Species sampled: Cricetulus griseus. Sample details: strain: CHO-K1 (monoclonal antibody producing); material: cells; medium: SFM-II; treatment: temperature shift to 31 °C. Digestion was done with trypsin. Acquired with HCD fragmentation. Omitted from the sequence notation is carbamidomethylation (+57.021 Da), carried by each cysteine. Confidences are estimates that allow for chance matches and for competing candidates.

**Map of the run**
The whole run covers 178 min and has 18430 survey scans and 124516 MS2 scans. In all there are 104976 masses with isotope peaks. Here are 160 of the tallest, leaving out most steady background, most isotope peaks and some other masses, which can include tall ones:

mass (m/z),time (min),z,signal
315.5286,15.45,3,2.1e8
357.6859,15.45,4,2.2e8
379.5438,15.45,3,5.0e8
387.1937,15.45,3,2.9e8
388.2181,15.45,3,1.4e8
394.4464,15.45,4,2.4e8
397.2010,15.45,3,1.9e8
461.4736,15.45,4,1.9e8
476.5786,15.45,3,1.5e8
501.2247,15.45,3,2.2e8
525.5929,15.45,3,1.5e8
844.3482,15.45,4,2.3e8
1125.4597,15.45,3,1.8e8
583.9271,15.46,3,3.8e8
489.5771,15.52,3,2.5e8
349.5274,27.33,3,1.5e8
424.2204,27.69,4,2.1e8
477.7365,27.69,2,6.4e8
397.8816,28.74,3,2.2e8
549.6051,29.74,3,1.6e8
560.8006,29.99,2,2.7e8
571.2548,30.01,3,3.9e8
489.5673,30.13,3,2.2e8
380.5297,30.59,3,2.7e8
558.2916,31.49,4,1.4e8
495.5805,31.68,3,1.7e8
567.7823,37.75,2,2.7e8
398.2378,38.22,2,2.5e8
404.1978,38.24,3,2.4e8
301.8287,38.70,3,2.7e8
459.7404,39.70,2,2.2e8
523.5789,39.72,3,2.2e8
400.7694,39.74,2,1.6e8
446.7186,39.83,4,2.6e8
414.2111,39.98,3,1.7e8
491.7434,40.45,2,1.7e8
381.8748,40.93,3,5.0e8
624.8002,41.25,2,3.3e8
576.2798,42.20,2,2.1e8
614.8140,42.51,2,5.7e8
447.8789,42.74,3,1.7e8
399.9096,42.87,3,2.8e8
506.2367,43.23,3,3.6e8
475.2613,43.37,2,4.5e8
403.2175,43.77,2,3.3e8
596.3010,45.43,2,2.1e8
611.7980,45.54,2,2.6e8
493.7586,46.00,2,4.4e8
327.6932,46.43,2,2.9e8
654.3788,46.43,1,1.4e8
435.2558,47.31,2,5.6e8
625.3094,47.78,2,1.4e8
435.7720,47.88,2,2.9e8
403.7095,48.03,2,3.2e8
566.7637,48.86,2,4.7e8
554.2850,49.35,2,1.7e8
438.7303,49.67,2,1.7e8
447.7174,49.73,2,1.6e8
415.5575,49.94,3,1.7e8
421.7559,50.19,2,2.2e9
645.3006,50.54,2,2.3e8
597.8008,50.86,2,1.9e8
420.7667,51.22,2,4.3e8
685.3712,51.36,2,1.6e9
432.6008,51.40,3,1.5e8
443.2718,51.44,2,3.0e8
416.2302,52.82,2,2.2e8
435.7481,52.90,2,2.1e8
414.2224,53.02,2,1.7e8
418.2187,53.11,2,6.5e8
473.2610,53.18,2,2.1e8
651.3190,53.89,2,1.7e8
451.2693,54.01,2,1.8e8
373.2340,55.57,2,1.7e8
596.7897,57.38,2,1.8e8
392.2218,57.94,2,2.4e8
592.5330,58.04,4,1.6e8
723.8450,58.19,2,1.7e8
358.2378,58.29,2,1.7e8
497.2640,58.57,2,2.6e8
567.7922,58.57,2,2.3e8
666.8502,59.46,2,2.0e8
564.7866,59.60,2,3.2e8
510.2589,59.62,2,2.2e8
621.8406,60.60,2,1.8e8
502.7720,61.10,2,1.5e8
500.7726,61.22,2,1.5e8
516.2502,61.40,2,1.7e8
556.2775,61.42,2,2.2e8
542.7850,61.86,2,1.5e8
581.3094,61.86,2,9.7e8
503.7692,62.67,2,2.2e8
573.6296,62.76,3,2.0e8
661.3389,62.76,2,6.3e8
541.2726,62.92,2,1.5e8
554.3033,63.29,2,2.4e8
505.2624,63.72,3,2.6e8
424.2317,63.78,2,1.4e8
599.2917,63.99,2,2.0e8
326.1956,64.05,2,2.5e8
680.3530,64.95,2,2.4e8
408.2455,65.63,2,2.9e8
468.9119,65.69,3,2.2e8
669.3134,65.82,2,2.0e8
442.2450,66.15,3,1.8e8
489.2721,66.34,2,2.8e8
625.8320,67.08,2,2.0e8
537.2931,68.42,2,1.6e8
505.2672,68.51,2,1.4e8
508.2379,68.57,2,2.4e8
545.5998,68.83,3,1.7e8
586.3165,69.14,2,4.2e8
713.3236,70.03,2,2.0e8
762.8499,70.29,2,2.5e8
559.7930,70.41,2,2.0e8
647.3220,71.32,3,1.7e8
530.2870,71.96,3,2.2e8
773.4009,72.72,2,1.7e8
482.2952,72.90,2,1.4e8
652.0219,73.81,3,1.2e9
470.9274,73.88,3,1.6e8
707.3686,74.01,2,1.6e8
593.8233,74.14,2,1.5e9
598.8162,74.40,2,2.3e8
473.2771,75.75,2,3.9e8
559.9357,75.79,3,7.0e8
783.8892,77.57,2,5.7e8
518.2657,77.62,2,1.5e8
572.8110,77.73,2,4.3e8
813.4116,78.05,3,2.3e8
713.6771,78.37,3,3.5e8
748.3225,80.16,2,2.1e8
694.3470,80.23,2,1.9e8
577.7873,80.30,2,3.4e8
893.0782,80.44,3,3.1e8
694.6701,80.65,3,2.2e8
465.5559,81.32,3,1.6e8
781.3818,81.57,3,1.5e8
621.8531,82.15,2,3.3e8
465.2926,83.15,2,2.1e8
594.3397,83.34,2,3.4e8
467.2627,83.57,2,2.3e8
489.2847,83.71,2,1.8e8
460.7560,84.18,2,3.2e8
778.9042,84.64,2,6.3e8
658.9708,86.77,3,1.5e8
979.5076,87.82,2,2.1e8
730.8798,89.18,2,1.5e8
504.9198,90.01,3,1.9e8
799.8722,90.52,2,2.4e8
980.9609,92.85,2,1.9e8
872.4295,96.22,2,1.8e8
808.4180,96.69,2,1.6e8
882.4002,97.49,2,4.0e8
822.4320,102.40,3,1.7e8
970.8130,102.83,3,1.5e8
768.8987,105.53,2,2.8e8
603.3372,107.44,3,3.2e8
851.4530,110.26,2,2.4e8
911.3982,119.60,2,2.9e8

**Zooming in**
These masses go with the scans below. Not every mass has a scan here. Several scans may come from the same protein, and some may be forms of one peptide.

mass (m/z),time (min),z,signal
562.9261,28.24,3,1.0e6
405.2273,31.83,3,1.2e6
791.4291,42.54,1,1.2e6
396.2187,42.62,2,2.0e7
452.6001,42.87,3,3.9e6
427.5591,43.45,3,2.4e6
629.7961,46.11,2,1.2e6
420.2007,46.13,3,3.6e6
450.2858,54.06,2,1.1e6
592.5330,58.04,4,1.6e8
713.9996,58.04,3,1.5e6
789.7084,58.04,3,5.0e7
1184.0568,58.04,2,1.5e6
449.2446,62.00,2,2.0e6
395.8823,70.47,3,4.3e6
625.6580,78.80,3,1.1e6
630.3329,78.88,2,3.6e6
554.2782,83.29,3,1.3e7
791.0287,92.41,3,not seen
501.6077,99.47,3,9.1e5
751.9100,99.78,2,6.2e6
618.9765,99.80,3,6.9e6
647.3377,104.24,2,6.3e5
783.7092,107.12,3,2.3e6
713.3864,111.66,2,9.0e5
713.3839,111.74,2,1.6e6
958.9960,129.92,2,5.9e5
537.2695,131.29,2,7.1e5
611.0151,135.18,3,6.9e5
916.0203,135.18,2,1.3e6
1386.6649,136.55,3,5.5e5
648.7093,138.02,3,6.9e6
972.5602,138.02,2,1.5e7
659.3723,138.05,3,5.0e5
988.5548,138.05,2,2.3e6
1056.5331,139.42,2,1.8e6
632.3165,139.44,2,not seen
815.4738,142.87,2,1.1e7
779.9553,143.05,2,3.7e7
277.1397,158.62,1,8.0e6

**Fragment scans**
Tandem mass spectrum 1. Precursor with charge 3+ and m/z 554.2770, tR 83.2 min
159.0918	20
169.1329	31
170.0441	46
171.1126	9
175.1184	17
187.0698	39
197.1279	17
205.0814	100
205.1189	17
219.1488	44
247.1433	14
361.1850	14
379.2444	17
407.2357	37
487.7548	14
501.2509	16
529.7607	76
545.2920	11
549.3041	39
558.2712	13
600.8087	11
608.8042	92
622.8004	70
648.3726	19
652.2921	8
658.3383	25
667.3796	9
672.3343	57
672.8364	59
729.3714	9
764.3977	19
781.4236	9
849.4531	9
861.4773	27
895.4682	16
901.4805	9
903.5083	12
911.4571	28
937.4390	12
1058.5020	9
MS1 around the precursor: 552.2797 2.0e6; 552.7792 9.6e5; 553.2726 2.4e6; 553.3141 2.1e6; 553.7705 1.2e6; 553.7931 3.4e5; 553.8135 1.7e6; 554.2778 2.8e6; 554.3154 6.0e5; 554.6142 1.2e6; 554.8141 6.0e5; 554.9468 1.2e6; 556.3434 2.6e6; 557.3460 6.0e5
Putative peptide: LGVHPLSCHGWVLGE - 99%
Explained peaks: 159.09 = imm W, 171.11 = b2, 187.07 = y2-H2O, 205.08 = y2, 379.24 = a4, 407.24 = b4, 501.25 = b9++, 529.76 = b10++, 622.80 = b11++, 672.33 = b12++, 672.84 = b12++ iso1

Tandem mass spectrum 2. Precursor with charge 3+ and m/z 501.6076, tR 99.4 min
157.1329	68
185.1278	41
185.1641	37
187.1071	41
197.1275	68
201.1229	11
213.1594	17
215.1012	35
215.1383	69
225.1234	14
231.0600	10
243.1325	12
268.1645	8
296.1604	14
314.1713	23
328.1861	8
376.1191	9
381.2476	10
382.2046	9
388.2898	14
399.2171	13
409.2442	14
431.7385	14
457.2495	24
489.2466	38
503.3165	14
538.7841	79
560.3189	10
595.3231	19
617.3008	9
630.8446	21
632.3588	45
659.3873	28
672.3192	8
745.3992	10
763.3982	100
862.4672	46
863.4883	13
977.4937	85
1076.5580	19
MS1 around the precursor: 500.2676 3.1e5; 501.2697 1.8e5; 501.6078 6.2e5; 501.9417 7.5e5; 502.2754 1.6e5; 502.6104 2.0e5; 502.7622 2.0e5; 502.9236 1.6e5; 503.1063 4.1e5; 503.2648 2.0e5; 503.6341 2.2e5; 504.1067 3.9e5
Putative peptide: ELALVDVMEDKLK - 99%
Explained peaks: 157.13 = internal LA-CO, 185.13 = internal LA, 185.16 = internal LV-CO, 187.11 = internal VD-CO, 213.16 = internal LV, 215.10 = internal VD, 215.14 = a2, 225.12 = b2-H2O, 243.13 = b2, 296.16 = b3-H2O, 314.17 = b3, 328.19 = internal LVD, 382.20 = y6++, 388.29 = y3, 409.24 = b4-H2O, 431.74 = y7++, 489.25 = y8++, 503.32 = y4, 538.78 = y9++, 595.32 = y10++, 630.84 = y11++, 632.36 = y5, 763.40 = y6, 862.47 = y7, 977.49 = y8, 1076.56 = y9

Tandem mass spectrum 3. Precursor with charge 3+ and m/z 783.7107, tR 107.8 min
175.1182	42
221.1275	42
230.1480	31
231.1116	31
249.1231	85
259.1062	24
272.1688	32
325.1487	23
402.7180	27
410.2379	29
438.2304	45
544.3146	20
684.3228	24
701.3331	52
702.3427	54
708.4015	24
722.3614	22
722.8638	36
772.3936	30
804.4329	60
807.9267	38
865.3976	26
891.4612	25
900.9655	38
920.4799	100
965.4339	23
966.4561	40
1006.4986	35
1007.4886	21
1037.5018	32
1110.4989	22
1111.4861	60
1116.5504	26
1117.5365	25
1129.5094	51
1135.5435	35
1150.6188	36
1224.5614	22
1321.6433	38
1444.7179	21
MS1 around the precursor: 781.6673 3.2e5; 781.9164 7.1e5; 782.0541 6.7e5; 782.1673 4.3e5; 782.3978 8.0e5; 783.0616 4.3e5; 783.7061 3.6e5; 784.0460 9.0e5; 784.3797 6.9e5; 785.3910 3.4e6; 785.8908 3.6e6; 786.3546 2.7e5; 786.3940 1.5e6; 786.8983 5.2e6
Putative peptide: EFGTDWAVYMTKPDGTYVIR - 60%
Explained peaks: 175.12 = y1, 249.12 = a2, 259.11 = b2-H2O, 708.40 = y6, 722.36 = y12++, 722.86 = y12++ iso1, 891.46 = y15-H2O++, 920.48 = y8

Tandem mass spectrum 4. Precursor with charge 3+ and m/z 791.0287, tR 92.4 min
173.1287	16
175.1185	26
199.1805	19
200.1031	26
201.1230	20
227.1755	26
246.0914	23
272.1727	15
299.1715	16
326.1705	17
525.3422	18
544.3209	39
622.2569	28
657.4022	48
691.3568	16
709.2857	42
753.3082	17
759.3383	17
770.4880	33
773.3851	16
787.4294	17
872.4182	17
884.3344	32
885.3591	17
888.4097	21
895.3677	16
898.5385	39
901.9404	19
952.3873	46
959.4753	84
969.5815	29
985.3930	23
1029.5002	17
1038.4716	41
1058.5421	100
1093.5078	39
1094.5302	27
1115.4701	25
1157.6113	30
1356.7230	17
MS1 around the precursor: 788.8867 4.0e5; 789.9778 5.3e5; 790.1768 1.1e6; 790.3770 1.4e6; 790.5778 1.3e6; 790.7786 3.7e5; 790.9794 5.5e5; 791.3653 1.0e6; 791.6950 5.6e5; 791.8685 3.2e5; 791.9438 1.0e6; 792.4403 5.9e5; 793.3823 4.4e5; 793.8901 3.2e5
Putative peptide: HPQGDSMMTCEQAQLLANLAR - 90%
Explained peaks: 175.12 = y1, 299.17 = internal LAN, 544.32 = y5, 622.26 = b6, 657.40 = y6, 753.31 = b7, 770.49 = y7, 884.33 = b8, 898.54 = y8, 969.58 = y9, 985.39 = b9
Looks chimeric with: ILAQVVGDVDTSLPR (2+), giving 227.18 = b2, 272.17 = y2, 525.34 = b5, 787.43 = y7, 959.48 = y9, 1058.54 = y10, 1157.61 = y11

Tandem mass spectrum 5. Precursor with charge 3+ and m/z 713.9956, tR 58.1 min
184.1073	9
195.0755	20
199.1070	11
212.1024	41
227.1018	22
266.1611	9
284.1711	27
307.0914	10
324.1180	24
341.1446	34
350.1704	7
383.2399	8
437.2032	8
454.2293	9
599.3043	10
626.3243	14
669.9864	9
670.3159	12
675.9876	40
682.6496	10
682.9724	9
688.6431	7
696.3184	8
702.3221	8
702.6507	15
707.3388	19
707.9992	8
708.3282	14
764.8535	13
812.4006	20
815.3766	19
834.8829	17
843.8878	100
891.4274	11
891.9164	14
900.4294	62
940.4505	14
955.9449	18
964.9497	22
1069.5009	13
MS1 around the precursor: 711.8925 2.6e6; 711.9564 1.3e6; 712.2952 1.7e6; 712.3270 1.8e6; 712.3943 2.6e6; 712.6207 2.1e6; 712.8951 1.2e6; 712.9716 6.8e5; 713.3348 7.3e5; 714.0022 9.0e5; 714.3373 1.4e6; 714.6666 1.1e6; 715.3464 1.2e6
Putative peptide: NPELGTDTDKEQWNEVHK - 99%
Explained peaks: 184.11 = a2, 195.08 = b2-NH3, 199.11 = internal PE-CO, 212.10 = b2, 227.10 = internal PE, 266.16 = y2-H2O, 284.17 = y2, 324.12 = b3-NH3, 341.14 = b3, 383.24 = y3, 437.20 = b4-NH3, 454.23 = b4, 599.30 = y9++, 626.32 = y5, 675.99 = y17+++, 707.34 = y11++, 708.00 = p-H2O+++, 708.33 = p-NH3+++, 764.85 = y12++, 812.40 = y6, 815.38 = y13++, 834.88 = y14-H2O++, 843.89 = y14++, 891.43 = y15-H2O++, 891.92 = y15-NH3++, 900.43 = y15++, 955.94 = y16-H2O++, 964.95 = y16++, 1069.50 = y8

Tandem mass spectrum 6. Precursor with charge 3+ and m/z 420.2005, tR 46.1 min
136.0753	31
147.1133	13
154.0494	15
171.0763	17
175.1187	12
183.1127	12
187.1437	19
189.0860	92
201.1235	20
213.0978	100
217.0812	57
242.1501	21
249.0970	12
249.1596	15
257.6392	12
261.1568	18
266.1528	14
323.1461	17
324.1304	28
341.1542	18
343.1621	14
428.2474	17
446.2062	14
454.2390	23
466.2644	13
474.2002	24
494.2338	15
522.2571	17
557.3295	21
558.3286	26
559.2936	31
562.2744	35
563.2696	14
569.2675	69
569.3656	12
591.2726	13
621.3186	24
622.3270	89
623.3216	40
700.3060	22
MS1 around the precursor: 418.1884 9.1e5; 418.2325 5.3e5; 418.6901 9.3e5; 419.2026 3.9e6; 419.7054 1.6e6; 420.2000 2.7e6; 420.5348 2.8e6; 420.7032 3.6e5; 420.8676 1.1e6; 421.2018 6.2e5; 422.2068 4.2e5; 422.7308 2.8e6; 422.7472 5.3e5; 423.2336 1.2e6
Putative peptide: LKGEMMDLQHG - 99%
Explained peaks: 213.10 = y2, 323.15 = y3-H2O, 324.13 = y3-NH3, 341.15 = y3, 428.25 = b4, 446.21 = internal KGEM, 454.24 = y4, 494.23 = internal DLQH, 559.29 = b5, 569.27 = y5, 700.31 = y6

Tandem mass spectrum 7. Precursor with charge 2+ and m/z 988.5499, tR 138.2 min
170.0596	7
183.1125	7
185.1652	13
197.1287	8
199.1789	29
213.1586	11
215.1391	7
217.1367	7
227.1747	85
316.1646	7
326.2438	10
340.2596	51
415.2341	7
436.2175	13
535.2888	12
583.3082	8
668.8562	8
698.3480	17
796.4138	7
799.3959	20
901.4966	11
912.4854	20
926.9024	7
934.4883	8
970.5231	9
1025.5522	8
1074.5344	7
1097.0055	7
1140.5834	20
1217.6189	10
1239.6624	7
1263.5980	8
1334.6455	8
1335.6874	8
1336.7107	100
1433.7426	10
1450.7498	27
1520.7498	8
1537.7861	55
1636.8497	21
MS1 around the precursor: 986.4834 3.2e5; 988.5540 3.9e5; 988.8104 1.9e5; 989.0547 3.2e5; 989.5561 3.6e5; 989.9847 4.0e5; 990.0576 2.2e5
Putative peptide: LLIVSNPVDILTYMAWK - 99%
Explained peaks: 197.13 = internal PV, 199.18 = a2, 215.14 = internal LT, 227.17 = b2, 316.16 = y2-NH3, 326.24 = internal LIV, 340.26 = b3, 668.86 = y11++, 698.35 = y5, 799.40 = y6, 912.49 = y7, 1025.55 = y8, 1140.58 = y9, 1239.66 = y10, 1336.71 = y11, 1433.74 = y12-NH3, 1450.75 = y12, 1520.75 = y13-NH3, 1537.79 = y13, 1636.85 = y14

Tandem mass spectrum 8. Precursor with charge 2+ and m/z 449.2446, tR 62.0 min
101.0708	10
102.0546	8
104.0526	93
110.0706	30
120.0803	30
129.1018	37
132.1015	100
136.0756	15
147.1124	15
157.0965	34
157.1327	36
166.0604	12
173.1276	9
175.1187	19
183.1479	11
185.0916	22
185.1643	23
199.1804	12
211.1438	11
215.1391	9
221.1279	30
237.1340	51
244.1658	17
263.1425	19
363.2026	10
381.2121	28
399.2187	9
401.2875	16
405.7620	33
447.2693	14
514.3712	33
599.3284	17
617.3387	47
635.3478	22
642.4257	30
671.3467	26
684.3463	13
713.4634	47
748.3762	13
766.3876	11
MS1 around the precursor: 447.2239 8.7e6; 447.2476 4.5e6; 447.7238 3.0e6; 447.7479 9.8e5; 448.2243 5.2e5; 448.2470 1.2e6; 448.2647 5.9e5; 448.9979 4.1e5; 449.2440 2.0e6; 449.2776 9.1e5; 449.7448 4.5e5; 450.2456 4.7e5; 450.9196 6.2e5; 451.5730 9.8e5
Putative peptide: VHPISTMI - 95%
Explained peaks: 104.05 = imm M, 110.07 = imm H, 132.10 = y1, 237.13 = b2, 263.14 = y2, 447.27 = b4, 617.34 = b6-H2O, 635.35 = b6, 748.38 = b7-H2O, 766.39 = b7

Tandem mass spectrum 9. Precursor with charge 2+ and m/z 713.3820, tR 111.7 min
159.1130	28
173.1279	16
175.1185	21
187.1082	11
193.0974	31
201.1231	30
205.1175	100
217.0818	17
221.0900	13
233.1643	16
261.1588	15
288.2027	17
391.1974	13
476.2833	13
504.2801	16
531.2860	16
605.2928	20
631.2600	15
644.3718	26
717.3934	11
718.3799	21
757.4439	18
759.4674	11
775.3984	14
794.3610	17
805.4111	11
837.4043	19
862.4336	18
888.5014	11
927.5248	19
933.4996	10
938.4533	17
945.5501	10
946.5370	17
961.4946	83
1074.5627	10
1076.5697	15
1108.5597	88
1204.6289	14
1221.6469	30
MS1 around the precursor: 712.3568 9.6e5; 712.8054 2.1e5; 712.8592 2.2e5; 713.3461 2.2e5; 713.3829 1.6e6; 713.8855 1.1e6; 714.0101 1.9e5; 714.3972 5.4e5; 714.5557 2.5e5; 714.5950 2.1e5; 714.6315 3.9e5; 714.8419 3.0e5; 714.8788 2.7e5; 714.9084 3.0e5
Putative peptide: GLYGIKDDVFLSV - 99%
Explained peaks: 173.13 = internal LS-CO, 187.11 = y2-H2O, 193.10 = internal YG-CO, 201.12 = internal LS, 205.12 = y2, 221.09 = internal YG, 233.16 = internal FL-CO, 261.16 = internal FL, 391.20 = b4, 476.28 = a5, 504.28 = b5, 862.43 = b8, 933.50 = a9, 961.49 = b9, 1108.56 = b10, 1204.63 = b11-NH3, 1221.65 = b11

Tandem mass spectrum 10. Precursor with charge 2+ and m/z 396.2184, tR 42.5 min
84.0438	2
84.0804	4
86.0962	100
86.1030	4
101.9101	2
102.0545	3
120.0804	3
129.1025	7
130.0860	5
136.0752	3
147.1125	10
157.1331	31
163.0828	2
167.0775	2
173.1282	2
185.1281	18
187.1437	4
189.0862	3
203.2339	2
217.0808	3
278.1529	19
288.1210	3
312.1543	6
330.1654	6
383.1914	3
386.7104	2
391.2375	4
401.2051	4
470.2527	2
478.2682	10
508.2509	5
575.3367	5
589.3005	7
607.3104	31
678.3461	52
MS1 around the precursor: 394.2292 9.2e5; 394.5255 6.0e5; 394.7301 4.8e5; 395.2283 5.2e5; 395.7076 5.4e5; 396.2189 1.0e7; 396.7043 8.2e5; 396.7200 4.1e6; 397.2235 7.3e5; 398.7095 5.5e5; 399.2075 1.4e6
Putative peptide: LAESIMK - 99%
Explained peaks: 84.04 = imm E-H2O, 84.08 = imm K-NH3, 86.10 = imm L/I, 102.05 = imm E, 129.10 = y1-H2O, 130.09 = y1-NH3, 147.11 = y1, 157.13 = a2, 185.13 = b2, 189.09 = internal ES-CO, 217.08 = internal ES, 278.15 = y2, 288.12 = internal AES, 312.15 = internal ESI-H2O, 330.17 = internal ESI, 383.19 = b4-H2O, 391.24 = y3, 401.21 = b4, 478.27 = y4, 589.30 = y5-H2O, 607.31 = y5, 678.35 = y6

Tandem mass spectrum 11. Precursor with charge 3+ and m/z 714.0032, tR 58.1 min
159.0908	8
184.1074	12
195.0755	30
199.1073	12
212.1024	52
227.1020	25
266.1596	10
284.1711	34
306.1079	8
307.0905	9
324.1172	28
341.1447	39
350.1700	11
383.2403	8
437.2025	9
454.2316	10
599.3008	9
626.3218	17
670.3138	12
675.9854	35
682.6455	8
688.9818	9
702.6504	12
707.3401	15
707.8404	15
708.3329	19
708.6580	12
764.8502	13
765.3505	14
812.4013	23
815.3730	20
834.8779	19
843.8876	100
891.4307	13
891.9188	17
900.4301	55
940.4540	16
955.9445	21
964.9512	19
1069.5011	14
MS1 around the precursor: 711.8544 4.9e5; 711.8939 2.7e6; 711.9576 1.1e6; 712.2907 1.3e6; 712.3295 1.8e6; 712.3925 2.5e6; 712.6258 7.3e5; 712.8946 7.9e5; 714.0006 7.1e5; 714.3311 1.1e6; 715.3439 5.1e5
Same precursor as scan 5 and at about the same time. The peaks in common include that scan's y9++, y11++, y12++, y13++, y14++, y15++, y16++ and y17+++.
Putative peptide: NPELGTDTDKEQWNEVHK - 99%
Explained peaks: 159.09 = imm W, 184.11 = a2, 195.08 = b2-NH3, 199.11 = internal PE-CO, 212.10 = b2, 227.10 = internal PE, 266.16 = y2-H2O, 284.17 = y2, 324.12 = b3-NH3, 341.14 = b3, 383.24 = y3, 437.20 = b4-NH3, 454.23 = b4, 599.30 = y9++, 626.32 = y5, 675.99 = y17+++, 707.34 = y11++, 707.84 = y11++ iso1, 708.33 = p-NH3+++, 764.85 = y12++, 765.35 = y12++ iso1, 812.40 = y6, 815.37 = y13++, 834.88 = y14-H2O++, 843.89 = y14++, 891.43 = y15-H2O++, 891.92 = y15-NH3++, 900.43 = y15++, 940.45 = y7, 955.94 = y16-H2O++, 964.95 = y16++, 1069.50 = y8

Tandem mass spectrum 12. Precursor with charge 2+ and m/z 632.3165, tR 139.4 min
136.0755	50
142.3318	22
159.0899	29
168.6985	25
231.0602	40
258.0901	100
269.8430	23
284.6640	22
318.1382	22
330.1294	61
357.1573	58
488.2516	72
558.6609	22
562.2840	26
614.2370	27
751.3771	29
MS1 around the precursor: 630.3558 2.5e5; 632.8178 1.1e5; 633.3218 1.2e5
Putative peptide: DDVFLSVPCVL - 80%
Explained peaks: 231.06 = b2, 330.13 = b3, 357.16 = internal VPC, 488.25 = y4

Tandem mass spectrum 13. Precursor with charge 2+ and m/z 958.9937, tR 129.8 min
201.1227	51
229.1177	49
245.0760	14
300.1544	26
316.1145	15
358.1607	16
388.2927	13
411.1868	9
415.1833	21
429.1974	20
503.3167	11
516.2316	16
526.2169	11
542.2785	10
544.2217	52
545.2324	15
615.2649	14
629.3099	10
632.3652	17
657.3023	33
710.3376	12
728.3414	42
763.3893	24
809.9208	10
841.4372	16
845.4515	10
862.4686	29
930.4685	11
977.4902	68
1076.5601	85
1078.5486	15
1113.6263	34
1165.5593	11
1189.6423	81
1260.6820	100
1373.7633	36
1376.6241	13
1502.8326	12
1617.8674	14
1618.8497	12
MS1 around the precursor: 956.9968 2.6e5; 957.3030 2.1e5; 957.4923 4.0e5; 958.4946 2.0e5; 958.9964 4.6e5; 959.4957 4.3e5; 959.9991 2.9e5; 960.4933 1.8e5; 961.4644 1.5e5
Against scan 2, this peptide measures about 414.17 Da heavier. Recurring here: scan 2's y3, y4, y5, y6, y7, y8 and y9. Moved by the same mass: that scan's b2 to 657.30 (b6 here), b3 to 728.34 (b7 here).
Putative peptide: DLADELALVDVMEDKLK - 99%
Explained peaks: 201.12 = a2, 229.12 = b2, 245.08 = internal DE, 300.15 = b3, 316.11 = internal ADE, 358.16 = internal DEL, 388.29 = y3, 415.18 = b4, 429.20 = internal LADE, 503.32 = y4, 516.23 = a5, 526.22 = b5-H2O, 544.22 = b5, 629.31 = a6, 632.37 = y5, 657.30 = b6, 710.34 = b7-H2O, 728.34 = b7, 763.39 = y6, 841.44 = b8, 845.45 = y7-NH3, 862.47 = y7, 977.49 = y8, 1076.56 = y9, 1189.64 = y10, 1260.68 = y11, 1373.76 = y12, 1502.83 = y13

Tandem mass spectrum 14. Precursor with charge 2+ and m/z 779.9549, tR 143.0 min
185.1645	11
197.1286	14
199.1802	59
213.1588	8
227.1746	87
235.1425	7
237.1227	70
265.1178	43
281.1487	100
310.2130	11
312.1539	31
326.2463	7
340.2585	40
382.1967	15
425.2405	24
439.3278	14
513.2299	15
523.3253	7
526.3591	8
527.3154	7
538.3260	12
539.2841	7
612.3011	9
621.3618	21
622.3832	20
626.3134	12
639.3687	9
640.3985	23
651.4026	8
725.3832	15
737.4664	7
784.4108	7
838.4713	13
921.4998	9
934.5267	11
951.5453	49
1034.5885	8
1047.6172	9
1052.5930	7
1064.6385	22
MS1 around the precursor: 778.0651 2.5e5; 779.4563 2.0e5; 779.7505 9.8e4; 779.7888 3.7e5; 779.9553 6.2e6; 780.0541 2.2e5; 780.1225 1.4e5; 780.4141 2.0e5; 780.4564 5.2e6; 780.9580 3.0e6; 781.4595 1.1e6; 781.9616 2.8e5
Putative peptide: LLIVSNPVDILTYV - 70% or ILIVSNPVDILTYV - 25% or IIIVSNPVDILTYV - 5%
Leucine and isoleucine cannot be told apart here.
Explained peaks for the leading candidate: 185.16 = internal IV-CO, 197.13 = internal PV, 199.18 = a2, 213.16 = internal IV, 227.17 = b2, 237.12 = internal TY-CO, 265.12 = internal TY, 281.15 = y2, 312.15 = internal PVD, 340.26 = b3, 382.20 = y3, 425.24 = internal PVDI, 439.33 = b4, 526.36 = b5, 538.33 = internal PVDIL, 622.38 = b6-H2O, 639.37 = internal PVDILT, 640.40 = b6, 934.53 = b9-NH3, 951.55 = b9, 1047.62 = b10-NH3, 1064.64 = b10

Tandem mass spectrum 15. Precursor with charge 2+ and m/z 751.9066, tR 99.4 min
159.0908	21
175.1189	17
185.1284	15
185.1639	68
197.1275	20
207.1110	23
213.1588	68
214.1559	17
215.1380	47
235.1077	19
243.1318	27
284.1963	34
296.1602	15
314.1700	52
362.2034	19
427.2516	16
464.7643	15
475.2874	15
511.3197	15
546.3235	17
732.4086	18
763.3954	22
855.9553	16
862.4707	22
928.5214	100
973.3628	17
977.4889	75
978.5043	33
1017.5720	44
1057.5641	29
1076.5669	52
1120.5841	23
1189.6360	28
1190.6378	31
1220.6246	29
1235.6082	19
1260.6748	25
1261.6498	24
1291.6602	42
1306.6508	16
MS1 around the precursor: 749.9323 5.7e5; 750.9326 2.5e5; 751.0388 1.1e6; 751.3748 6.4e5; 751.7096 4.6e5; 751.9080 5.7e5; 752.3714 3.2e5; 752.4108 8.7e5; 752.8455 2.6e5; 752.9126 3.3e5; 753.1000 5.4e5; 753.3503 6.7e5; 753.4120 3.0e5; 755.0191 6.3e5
Same neutral mass as scan 2, in a different charge state and at about the same time. The peaks in common include that scan's b2, b3, y6, y7 and y8.
Putative peptide: ELALVDVMEDKLK - 99%
Explained peaks: 215.14 = a2, 243.13 = b2, 284.20 = internal ALV, 296.16 = b3-H2O, 314.17 = b3, 427.25 = b4, 763.40 = y6, 862.47 = y7, 977.49 = y8, 1189.64 = y10, 1190.64 = y10 iso1, 1260.67 = y11

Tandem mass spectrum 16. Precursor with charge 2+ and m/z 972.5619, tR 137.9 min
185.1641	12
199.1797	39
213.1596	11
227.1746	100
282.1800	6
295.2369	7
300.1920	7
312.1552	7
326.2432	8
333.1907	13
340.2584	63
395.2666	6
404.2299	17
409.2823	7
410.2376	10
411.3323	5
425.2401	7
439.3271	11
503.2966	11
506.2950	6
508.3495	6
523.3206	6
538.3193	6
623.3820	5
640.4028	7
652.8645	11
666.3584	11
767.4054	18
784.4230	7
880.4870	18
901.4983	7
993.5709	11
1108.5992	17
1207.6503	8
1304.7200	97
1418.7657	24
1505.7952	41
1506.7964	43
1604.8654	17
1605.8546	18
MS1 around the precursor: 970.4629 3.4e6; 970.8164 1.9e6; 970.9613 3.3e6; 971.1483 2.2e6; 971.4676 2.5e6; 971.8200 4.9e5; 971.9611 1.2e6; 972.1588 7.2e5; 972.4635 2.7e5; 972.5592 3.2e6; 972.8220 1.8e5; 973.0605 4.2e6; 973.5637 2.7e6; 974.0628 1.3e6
Putative peptide: LLIVSNPVDILTYVAWK - 95% or ILIVSNPVDILTYVAWK - 5%
Leucine and isoleucine cannot be told apart here.
Explained peaks for the leading candidate: 185.16 = internal IV-CO, 199.18 = a2, 213.16 = internal IV, 227.17 = b2, 282.18 = internal IVS-H2O, 300.19 = internal IVS, 312.16 = internal PVD, 326.24 = internal LIV, 333.19 = y2, 340.26 = b3, 404.23 = y3, 411.33 = a4, 425.24 = internal PVDI, 439.33 = b4, 503.30 = y4, 508.35 = b5-H2O, 538.32 = internal PVDIL, 640.40 = b6, 652.86 = y11++, 666.36 = y5, 767.41 = y6, 880.49 = y7, 993.57 = y8, 1108.60 = y9, 1304.72 = y11, 1418.77 = y12, 1505.80 = y13, 1506.80 = y13 iso1, 1604.87 = y14

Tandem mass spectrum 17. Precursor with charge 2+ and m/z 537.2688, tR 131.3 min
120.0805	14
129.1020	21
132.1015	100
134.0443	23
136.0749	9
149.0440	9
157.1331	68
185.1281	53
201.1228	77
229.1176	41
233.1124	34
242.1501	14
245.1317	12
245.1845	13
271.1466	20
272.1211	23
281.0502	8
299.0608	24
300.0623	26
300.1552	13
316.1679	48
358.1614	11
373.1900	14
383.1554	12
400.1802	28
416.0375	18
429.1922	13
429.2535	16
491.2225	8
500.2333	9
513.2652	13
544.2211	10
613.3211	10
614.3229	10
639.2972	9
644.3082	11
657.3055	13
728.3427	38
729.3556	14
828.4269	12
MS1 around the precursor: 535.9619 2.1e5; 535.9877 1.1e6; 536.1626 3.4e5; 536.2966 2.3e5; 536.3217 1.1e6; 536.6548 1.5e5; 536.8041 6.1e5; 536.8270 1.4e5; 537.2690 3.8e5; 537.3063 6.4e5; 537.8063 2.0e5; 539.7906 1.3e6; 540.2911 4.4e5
Relative to scan 13, this peptide measures about 843.45 Da lighter. Recurring here: that scan's b2, b3, b5, b6 and b7. Shifted by that mass: scan 13's y8 to 134.04 (y1 here), y9 to 233.11 (y2 here).
Putative peptide: DLADELALVD - 99%
Explained peaks: 134.04 = y1, 201.12 = a2, 229.12 = b2, 233.11 = y2, 300.16 = b3, 358.16 = internal DEL, 544.22 = b5, 639.30 = b6-H2O, 657.31 = b6, 728.34 = b7

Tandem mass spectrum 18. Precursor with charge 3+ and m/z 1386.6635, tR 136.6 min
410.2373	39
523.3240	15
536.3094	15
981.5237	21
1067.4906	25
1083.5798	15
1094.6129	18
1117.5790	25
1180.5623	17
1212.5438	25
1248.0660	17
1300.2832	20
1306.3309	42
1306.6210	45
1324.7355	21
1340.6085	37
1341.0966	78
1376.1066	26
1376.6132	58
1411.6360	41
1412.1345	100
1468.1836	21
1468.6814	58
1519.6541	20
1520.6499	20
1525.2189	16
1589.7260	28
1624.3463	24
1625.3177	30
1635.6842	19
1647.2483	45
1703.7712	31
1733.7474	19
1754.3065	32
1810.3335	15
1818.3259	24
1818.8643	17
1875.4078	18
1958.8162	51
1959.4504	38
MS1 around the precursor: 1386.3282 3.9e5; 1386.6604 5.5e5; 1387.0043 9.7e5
Putative peptide: LQPALQTLDELLAAGEAGTFDVAVVDADKEN(deam)CTAYYER - 55%
Explained peaks: 410.24 = b4, 523.32 = b5, 1212.54 = y21++, 1248.07 = y22++, 1341.10 = y24++, 1376.61 = y25++, 1412.13 = y26++, 1468.68 = y27++, 1520.65 = y12, 1525.22 = y28++, 1589.73 = y29++, 1635.68 = y13, 1647.25 = y30++, 1703.77 = y31++, 1754.31 = y32++, 1818.33 = y33++

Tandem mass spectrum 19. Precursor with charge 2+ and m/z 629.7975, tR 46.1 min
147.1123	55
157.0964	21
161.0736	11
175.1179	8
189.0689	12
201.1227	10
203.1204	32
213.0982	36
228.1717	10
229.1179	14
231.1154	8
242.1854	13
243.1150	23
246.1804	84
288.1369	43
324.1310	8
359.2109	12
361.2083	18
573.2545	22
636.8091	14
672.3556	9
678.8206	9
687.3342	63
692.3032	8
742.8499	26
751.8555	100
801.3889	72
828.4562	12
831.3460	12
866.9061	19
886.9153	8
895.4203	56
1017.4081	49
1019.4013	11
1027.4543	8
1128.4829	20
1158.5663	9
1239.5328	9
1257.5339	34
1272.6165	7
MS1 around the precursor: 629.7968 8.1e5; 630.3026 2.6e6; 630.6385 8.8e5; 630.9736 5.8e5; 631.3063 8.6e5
Putative peptide: LKGEMMDLQHG - 85%
Explained peaks: 213.10 = y2, 242.19 = b2, 324.13 = y3-NH3, 573.25 = y10++, 831.35 = y7, 1017.41 = y9, 1128.48 = y10-NH3

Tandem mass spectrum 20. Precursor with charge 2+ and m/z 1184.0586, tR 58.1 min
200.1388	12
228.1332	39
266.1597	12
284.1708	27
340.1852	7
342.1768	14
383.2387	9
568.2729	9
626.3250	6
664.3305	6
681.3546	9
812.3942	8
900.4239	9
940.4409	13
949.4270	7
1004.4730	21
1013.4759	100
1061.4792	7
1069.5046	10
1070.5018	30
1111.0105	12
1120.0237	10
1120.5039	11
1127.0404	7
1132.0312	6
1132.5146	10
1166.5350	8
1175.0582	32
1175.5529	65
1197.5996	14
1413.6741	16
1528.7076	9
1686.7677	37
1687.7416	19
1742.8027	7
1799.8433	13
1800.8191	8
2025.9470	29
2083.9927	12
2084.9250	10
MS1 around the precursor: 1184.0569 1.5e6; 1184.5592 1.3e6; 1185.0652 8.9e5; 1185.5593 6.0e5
Against scan 11, the neutral mass is about 227.11 Da heavier. The two peak together, so the shorter may have broken off the longer in the ion source. The peaks in common include that scan's y2, y3, y5, y8 and y15++. Shifted by that mass: that scan's b3 to 568.27 (b5 here), b4 to 681.35 (b6 here).
Putative peptide: NLNPELGTDTDKEQWNEVHK - 99%
Explained peaks: 200.14 = a2, 228.13 = b2, 266.16 = y2-H2O, 284.17 = y2, 340.19 = internal PEL, 342.18 = b3, 383.24 = y3, 568.27 = b5, 626.33 = y5, 664.33 = b6-NH3, 681.35 = b6, 900.42 = y15++, 1004.47 = y17-H2O++, 1013.48 = y17++, 1069.50 = y8, 1070.50 = y18++, 1111.01 = b19++, 1127.04 = y19++, 1175.06 = p-H2O++, 1175.55 = p-NH3++, 1197.60 = y9, 1413.67 = y11, 1528.71 = y12, 1686.77 = y14, 1799.84 = y15, 2025.95 = y17

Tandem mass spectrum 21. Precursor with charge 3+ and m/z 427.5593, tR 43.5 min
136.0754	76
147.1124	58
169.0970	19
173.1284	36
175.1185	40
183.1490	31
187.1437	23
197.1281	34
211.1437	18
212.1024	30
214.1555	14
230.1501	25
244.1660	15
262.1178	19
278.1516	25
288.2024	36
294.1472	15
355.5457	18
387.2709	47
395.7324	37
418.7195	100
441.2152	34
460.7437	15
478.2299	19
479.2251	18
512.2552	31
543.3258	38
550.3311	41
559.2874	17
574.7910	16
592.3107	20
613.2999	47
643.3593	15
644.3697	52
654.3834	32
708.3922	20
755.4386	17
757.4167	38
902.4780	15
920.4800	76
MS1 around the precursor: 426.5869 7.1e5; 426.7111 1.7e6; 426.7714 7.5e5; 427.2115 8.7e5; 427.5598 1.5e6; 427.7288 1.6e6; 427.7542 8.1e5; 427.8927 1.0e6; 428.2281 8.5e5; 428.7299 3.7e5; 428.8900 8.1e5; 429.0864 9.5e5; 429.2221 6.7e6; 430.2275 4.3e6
Putative peptide: MTKPDGTYVIR - 99%
Explained peaks: 136.08 = imm Y, 175.12 = y1, 288.20 = y2, 387.27 = y3, 441.22 = b4-NH3, 460.74 = y8++, 550.33 = y4, 902.48 = y8-H2O, 920.48 = y8

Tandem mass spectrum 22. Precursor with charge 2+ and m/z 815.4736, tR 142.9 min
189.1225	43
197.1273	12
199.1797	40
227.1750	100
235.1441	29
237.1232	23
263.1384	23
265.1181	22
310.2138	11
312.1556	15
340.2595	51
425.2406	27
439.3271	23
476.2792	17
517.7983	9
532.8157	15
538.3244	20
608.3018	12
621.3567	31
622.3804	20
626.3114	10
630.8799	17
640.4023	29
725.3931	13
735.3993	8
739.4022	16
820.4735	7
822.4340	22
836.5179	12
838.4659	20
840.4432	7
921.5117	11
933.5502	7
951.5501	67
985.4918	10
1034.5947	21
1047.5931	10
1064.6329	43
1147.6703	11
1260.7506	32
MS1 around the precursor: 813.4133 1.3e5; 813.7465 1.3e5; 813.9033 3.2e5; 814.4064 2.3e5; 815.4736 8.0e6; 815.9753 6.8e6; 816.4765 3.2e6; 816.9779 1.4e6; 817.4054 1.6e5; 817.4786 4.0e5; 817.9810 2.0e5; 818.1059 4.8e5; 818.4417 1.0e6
Relative to scan 16, the neutral mass is about 314.18 Da lighter. The peaks in common include that scan's b2, b3, b4 and b6. Moved by the same mass: that scan's y4 to 189.12 (y2 here).
Putative peptide: LLIVSNPVDILTYVA - 75% or ILIVSNPVDILTYVA - 25%
Leucine and isoleucine cannot be told apart here.
Explained peaks for the leading candidate: 189.12 = y2, 197.13 = internal PV, 199.18 = a2, 227.18 = b2, 235.14 = internal YV-CO, 237.12 = internal TY-CO, 263.14 = internal YV, 265.12 = internal TY, 312.16 = internal PVD, 340.26 = b3, 425.24 = internal PVDI, 439.33 = b4, 538.32 = internal PVDIL, 640.40 = b6, 836.52 = b8, 951.55 = b9, 1064.63 = b10, 1260.75 = b12-H2O

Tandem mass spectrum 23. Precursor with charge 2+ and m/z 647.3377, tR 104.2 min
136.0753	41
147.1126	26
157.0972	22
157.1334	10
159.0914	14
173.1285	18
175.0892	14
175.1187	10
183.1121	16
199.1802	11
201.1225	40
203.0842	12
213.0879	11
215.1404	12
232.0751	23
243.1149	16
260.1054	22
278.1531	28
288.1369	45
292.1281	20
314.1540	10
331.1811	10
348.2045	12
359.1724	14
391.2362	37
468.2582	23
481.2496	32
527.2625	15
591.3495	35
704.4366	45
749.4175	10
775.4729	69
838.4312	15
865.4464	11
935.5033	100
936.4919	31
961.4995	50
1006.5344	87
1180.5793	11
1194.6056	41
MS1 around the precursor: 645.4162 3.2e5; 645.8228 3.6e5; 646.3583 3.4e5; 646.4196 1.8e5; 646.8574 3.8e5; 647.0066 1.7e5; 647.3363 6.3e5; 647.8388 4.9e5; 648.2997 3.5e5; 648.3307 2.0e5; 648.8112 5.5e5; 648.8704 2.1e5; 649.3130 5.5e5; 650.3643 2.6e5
Putative peptide: VGMACAISILMK - 99%
Explained peaks: 147.11 = y1, 157.10 = b2, 173.13 = internal IS-CO, 175.09 = internal MA-CO, 183.11 = internal IS-H2O, 201.12 = internal IS, 203.08 = internal MA, 232.08 = internal AC, 260.11 = internal GMA, 278.15 = y2, 288.14 = b3, 331.18 = a4, 359.17 = b4, 391.24 = y3, 468.26 = y8++, 591.35 = y5, 704.44 = y6, 775.47 = y7, 935.50 = y8, 1006.53 = y9, 1194.61 = y11

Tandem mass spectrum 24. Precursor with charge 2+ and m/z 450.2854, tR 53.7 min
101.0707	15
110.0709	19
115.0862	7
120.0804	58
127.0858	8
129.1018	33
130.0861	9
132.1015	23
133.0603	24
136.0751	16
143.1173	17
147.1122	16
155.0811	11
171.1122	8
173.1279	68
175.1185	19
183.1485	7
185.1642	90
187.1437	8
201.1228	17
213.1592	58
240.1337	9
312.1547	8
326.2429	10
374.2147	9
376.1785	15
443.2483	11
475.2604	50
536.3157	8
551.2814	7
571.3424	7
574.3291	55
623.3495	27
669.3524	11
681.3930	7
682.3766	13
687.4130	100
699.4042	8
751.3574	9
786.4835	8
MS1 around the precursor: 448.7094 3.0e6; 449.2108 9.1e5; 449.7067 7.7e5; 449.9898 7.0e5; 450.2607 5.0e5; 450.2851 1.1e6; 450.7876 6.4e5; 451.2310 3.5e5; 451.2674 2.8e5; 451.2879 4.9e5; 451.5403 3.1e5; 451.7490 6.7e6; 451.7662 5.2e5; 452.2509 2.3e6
Putative peptide: LVIVTAGAR - 98%
Explained peaks: 173.13 = internal VT-CO, 175.12 = y1, 185.16 = a2, 201.12 = internal VT, 213.16 = b2, 326.24 = b3, 374.21 = y4, 475.26 = y5, 574.33 = y6, 687.41 = y7, 786.48 = y8

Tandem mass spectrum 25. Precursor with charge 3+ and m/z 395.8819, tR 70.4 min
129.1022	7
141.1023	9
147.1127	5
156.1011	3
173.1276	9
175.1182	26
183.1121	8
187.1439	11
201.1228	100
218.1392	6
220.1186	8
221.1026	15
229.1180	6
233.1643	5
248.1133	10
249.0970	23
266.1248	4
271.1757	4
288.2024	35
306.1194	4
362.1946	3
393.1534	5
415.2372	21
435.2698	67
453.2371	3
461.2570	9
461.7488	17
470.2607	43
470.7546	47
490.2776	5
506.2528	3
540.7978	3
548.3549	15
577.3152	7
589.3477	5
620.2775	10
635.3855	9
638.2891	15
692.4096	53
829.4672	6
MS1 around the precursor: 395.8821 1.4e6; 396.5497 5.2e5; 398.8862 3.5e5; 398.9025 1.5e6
Putative peptide: DLQHGSLFLR - 99%
Explained peaks: 175.12 = y1, 201.12 = a2, 218.14 = y3++, 229.12 = b2, 266.12 = internal QH, 271.18 = y2-NH3, 288.20 = y2, 415.24 = y7++, 435.27 = y3, 470.26 = y8-H2O++, 470.75 = y8-NH3++, 548.35 = y4, 620.28 = b6-H2O, 635.39 = y5, 638.29 = b6, 692.41 = y6, 829.47 = y7

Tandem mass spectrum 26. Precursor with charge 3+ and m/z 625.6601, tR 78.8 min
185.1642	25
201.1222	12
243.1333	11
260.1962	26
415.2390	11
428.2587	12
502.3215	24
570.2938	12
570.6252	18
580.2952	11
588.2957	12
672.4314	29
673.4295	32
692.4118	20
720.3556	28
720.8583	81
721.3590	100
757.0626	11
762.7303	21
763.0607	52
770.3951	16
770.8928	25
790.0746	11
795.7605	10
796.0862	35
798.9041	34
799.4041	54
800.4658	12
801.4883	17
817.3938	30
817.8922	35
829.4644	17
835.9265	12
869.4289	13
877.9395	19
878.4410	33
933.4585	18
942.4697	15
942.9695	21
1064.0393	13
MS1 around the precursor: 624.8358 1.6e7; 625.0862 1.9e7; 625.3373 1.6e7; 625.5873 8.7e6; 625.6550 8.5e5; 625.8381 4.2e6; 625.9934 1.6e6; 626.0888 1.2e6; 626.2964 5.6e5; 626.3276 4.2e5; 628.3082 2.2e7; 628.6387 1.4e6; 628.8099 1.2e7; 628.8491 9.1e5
Against scan 25, this peptide measures about 689.33 Da heavier. Shared peaks include that scan's y6, y7 and y7++.
Putative peptide: LKGEMMDLQHGSLFLR - 90%
Explained peaks: 415.24 = y7++, 428.26 = b4, 692.41 = y6, 720.86 = b13++, 721.36 = b13++ iso1, 817.39 = y14++, 817.89 = y14++ iso1, 829.46 = y7

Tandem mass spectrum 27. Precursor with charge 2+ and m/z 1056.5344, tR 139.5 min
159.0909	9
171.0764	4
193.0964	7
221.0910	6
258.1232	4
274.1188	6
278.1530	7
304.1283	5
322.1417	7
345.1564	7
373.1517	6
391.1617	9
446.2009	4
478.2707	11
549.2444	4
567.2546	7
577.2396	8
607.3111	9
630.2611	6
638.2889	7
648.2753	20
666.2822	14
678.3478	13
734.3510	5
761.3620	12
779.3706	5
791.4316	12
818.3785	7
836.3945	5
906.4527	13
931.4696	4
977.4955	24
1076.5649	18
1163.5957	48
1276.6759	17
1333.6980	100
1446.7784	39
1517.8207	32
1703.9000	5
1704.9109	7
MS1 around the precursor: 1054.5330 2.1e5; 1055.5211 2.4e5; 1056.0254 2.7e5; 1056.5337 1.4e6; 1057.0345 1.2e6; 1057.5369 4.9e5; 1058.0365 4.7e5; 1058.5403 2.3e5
Relative to scan 10, this peptide measures about 1320.63 Da heavier. Recurring here: scan 10's y2, y4, y5 and y6.
Putative peptide: GYTSWAIGLSVADLAESIMK - 99%
Explained peaks: 159.09 = imm W, 193.10 = a2, 221.09 = b2, 258.12 = internal WA, 274.12 = internal SW, 278.15 = y2, 304.13 = b3-H2O, 322.14 = b3, 345.16 = internal SWA, 391.16 = b4-H2O, 446.20 = internal TSWA, 478.27 = y4, 577.24 = b5-H2O, 607.31 = y5, 638.29 = a6, 648.28 = b6-H2O, 666.28 = b6, 678.35 = y6, 761.36 = b7-H2O, 779.37 = b7, 791.43 = y7, 818.38 = b8-H2O, 836.39 = b8, 906.45 = y8, 931.47 = b9-H2O, 977.50 = y9, 1076.56 = y10, 1163.60 = y11, 1276.68 = y12, 1333.70 = y13, 1446.78 = y14, 1517.82 = y15, 1703.90 = y16, 1704.91 = y16 iso1

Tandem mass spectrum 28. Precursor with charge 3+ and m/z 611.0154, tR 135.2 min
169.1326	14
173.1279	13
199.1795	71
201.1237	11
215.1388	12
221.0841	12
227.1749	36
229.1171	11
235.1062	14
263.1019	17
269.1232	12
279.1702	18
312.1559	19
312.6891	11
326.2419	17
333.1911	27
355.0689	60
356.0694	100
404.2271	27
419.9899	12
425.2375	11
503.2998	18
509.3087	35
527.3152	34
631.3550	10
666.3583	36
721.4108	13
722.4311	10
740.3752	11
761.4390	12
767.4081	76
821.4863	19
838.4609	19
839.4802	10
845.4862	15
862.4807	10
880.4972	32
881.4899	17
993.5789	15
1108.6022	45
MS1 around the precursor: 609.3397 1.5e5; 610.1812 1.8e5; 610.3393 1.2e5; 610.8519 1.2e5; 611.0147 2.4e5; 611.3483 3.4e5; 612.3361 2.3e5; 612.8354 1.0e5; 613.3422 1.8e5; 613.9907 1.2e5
Against scan 16, the neutral mass is about 113.08 Da lighter. Recurring here: scan 16's y2, y3, y4, y5, y6, y7, y8 and y9. Shifted by that mass: scan 16's b4 to 326.24 (b3 here), b6 to 527.32 (b5 here).
Putative peptide: LIVSNPVDILTYVAWK - 99%
Explained peaks: 199.18 = a2, 201.12 = internal DI-CO, 215.14 = internal LT, 227.17 = b2, 229.12 = internal DI, 312.16 = internal PVD, 326.24 = b3, 333.19 = y2, 404.23 = y3, 425.24 = internal PVDI, 503.30 = y4, 509.31 = b5-H2O, 527.32 = b5, 666.36 = y5, 767.41 = y6, 838.46 = b8, 862.48 = y7-H2O, 880.50 = y7, 993.58 = y8, 1108.60 = y9

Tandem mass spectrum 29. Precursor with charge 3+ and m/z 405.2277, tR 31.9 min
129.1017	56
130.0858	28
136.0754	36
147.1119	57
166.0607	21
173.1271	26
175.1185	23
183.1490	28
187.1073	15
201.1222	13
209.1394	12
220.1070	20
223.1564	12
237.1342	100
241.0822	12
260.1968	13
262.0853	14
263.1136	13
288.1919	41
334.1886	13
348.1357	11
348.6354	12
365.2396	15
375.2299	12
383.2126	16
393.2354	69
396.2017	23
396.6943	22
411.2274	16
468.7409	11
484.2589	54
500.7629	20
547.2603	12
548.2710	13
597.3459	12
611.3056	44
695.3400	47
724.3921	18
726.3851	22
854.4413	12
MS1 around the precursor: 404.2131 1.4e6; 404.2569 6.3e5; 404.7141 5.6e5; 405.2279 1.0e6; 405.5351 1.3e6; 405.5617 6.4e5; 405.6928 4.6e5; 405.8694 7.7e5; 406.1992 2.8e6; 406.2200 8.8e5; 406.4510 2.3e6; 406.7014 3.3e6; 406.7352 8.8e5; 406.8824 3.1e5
Putative peptide: RVHPISTM(diox)IK - 85%
Explained peaks: 129.10 = y1-H2O, 130.09 = y1-NH3, 147.11 = y1, 237.13 = b4-NH3++, 260.20 = y2, 334.19 = internal VHP, 365.24 = a3, 375.23 = b3-H2O, 393.24 = b3, 411.23 = y7++, 468.74 = b8-H2O++, 611.31 = y5, 724.39 = y6

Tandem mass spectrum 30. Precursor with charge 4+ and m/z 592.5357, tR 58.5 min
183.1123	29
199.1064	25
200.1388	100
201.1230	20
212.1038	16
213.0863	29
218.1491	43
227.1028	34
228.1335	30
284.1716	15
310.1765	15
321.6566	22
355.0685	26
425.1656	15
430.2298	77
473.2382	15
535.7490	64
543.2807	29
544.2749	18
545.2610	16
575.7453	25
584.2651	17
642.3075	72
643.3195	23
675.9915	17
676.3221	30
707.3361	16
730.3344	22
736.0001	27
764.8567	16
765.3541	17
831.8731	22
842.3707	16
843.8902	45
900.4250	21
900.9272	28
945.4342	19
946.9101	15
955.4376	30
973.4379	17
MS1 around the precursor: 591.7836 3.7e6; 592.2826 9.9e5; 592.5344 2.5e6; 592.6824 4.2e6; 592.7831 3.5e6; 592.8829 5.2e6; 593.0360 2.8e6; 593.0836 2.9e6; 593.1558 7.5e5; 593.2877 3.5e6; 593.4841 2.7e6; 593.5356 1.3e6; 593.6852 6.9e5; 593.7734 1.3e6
Same neutral mass as scan 20, in a different charge state and at about the same time. Shared peaks include that scan's b2, y2 and y15++.
Putative peptide: NLNPELGTDTDKEQWNEVHK - 90%
Explained peaks: 200.14 = a2, 228.13 = b2, 284.17 = y2, 675.99 = y17+++, 676.32 = y17+++ iso1, 707.34 = y11++, 764.86 = y12++, 765.35 = y12++ iso1, 843.89 = y14++, 900.43 = y15++, 900.93 = y15++ iso1

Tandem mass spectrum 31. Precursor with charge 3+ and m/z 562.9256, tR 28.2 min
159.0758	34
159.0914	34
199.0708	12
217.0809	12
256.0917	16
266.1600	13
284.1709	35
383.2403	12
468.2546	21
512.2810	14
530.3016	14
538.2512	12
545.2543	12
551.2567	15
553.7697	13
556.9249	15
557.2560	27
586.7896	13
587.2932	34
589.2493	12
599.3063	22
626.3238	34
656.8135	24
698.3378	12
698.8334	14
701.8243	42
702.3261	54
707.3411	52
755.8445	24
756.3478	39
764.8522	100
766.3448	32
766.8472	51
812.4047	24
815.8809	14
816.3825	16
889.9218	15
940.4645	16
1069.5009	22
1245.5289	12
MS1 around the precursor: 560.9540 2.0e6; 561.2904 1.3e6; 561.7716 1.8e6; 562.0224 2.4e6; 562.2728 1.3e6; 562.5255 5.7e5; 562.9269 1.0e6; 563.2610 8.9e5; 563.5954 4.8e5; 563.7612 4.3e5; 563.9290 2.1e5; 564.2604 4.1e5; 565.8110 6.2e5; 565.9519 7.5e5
Relative to scan 5, this peptide measures about 453.21 Da lighter. Recurring here: scan 5's y2, y3, y5, y6, y8, y9++, y11++ and y12++.
Putative peptide: GTDTDKEQWNEVHK - 99%
Explained peaks: 159.08 = b2, 159.09 = imm W, 199.07 = internal TD-H2O, 217.08 = internal TD, 256.09 = b3-H2O, 266.16 = y2-H2O, 284.17 = y2, 383.24 = y3, 512.28 = y4, 556.92 = p-H2O+++, 557.26 = p-NH3+++, 599.31 = y9++, 626.32 = y5, 656.81 = y10++, 698.34 = y11-H2O++, 698.83 = y11-NH3++, 707.34 = y11++, 755.84 = y12-H2O++, 756.35 = y12-NH3++, 764.85 = y12++, 812.40 = y6, 940.46 = y7, 1069.50 = y8

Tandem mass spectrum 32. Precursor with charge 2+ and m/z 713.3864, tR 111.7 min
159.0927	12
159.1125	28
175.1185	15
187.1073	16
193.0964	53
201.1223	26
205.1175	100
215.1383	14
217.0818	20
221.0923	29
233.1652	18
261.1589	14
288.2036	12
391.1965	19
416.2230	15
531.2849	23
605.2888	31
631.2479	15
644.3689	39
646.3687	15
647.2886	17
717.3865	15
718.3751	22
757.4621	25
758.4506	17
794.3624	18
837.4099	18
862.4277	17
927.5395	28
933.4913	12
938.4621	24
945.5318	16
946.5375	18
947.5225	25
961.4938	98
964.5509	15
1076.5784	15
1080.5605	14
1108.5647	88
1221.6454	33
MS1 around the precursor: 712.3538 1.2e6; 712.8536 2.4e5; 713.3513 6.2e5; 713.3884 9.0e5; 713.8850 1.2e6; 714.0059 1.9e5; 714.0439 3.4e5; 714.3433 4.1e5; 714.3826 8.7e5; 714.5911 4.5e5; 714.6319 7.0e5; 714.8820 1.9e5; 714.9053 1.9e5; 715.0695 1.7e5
Same precursor as scan 9 and at about the same time. Recurring here: scan 9's b4, b8, b9, b10, b11 and y2.
Putative peptide: GLYGIKDDVFLSV - 75%
Explained peaks: 187.11 = y2-H2O, 205.12 = y2, 391.20 = b4, 862.43 = b8, 961.49 = b9, 1108.56 = b10, 1221.65 = b11

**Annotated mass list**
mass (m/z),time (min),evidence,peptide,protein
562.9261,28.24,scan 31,GTDTDKEQWNEVHK,L-lactate dehydrogenase (G3I255)
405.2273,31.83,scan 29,RVHPISTM(diox)IK,L-lactate dehydrogenase (G3I255)
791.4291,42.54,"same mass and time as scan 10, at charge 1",LAESIMK,L-lactate dehydrogenase (G3I255)
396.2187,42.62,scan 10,LAESIMK,L-lactate dehydrogenase (G3I255)
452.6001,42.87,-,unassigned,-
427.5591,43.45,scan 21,MTKPDGTYVIR,Cda
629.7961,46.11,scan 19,LKGEMMDLQHG,L-lactate dehydrogenase (G3I255)
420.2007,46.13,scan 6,LKGEMMDLQHG,L-lactate dehydrogenase (G3I255)
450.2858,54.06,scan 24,LVIVTAGAR,L-lactate dehydrogenase (G3I255)
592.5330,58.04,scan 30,NLNPELGTDTDKEQWNEVHK,L-lactate dehydrogenase (G3I255)
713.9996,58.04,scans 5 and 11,NPELGTDTDKEQWNEVHK,L-lactate dehydrogenase (G3I255)
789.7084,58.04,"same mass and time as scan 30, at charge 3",NLNPELGTDTDKEQWNEVHK,L-lactate dehydrogenase (G3I255)
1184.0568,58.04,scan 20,NLNPELGTDTDKEQWNEVHK,L-lactate dehydrogenase (G3I255)
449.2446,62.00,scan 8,VHPISTMI,L-lactate dehydrogenase (G3I255)
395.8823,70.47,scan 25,DLQHGSLFLR,L-lactate dehydrogenase (G3I255)
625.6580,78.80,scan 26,LKGEMMDLQHGSLFLR,L-lactate dehydrogenase (G3I255)
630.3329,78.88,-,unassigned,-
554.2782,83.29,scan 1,LGVHPLSCHGWVLGE,L-lactate dehydrogenase (G3I255)
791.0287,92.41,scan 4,HPQGDSMMTCEQAQLLANLAR,Comtd1
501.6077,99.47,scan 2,ELALVDVMEDKLK,L-lactate dehydrogenase (G3I255)
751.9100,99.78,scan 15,ELALVDVMEDKLK,L-lactate dehydrogenase (G3I255)
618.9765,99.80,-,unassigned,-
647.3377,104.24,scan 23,VGMACAISILMK,L-lactate dehydrogenase (G3I255)
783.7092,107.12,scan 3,EFGTDWAVYMTKPDGTYVIR (uncertain),"Cda, if the peptide is right"
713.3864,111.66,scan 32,GLYGIKDDVFLSV (uncertain),"L-lactate dehydrogenase (G3I255), if the peptide is right"
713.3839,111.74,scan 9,GLYGIKDDVFLSV,L-lactate dehydrogenase (G3I255)
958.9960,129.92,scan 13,DLADELALVDVMEDKLK,L-lactate dehydrogenase (G3I255)
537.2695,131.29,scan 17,DLADELALVD,L-lactate dehydrogenase (G3I255)
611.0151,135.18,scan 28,LIVSNPVDILTYVAWK,L-lactate dehydrogenase (G3I255)
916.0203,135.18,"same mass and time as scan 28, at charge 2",LIVSNPVDILTYVAWK,L-lactate dehydrogenase (G3I255)
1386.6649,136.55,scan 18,LQPALQTLDELLAAGEAGTFDVAVVDADKEN(deam)CTAYYER (uncertain),"Comtd1, if the peptide is right"
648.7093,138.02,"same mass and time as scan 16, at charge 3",LLIVSNPVDILTYVAWK,L-lactate dehydrogenase (G3I255)
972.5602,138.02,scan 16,LLIVSNPVDILTYVAWK,L-lactate dehydrogenase (G3I255)
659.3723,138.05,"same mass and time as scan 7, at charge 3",LLIVSNPVDILTYMAWK,a variant or close relative of L-lactate dehydrogenase (G3I255)
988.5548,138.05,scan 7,LLIVSNPVDILTYMAWK,a variant or close relative of L-lactate dehydrogenase (G3I255)
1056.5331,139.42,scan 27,GYTSWAIGLSVADLAESIMK,L-lactate dehydrogenase (G3I255)
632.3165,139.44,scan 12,DDVFLSVPCVL (uncertain),"L-lactate dehydrogenase (G3I255), if the peptide is right"
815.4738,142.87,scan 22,LLIVSNPVDILTYVA (I or L uncertain),L-lactate dehydrogenase (G3I255)
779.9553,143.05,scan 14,LLIVSNPVDILTYV (I or L uncertain),L-lactate dehydrogenase (G3I255)
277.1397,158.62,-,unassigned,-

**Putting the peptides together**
- Scans 1, 2, 5, 6, 7, 8, 9, 10, 11, 13, 14, 15, 16, 17, 19, 20, 22, 23, 24, 25, 26, 27, 28, 29, 30 and 31: 22 peptides of L-lactate dehydrogenase (I79_017480, G3I255) or of its close relatives. Scans 12 and 32 may belong here too.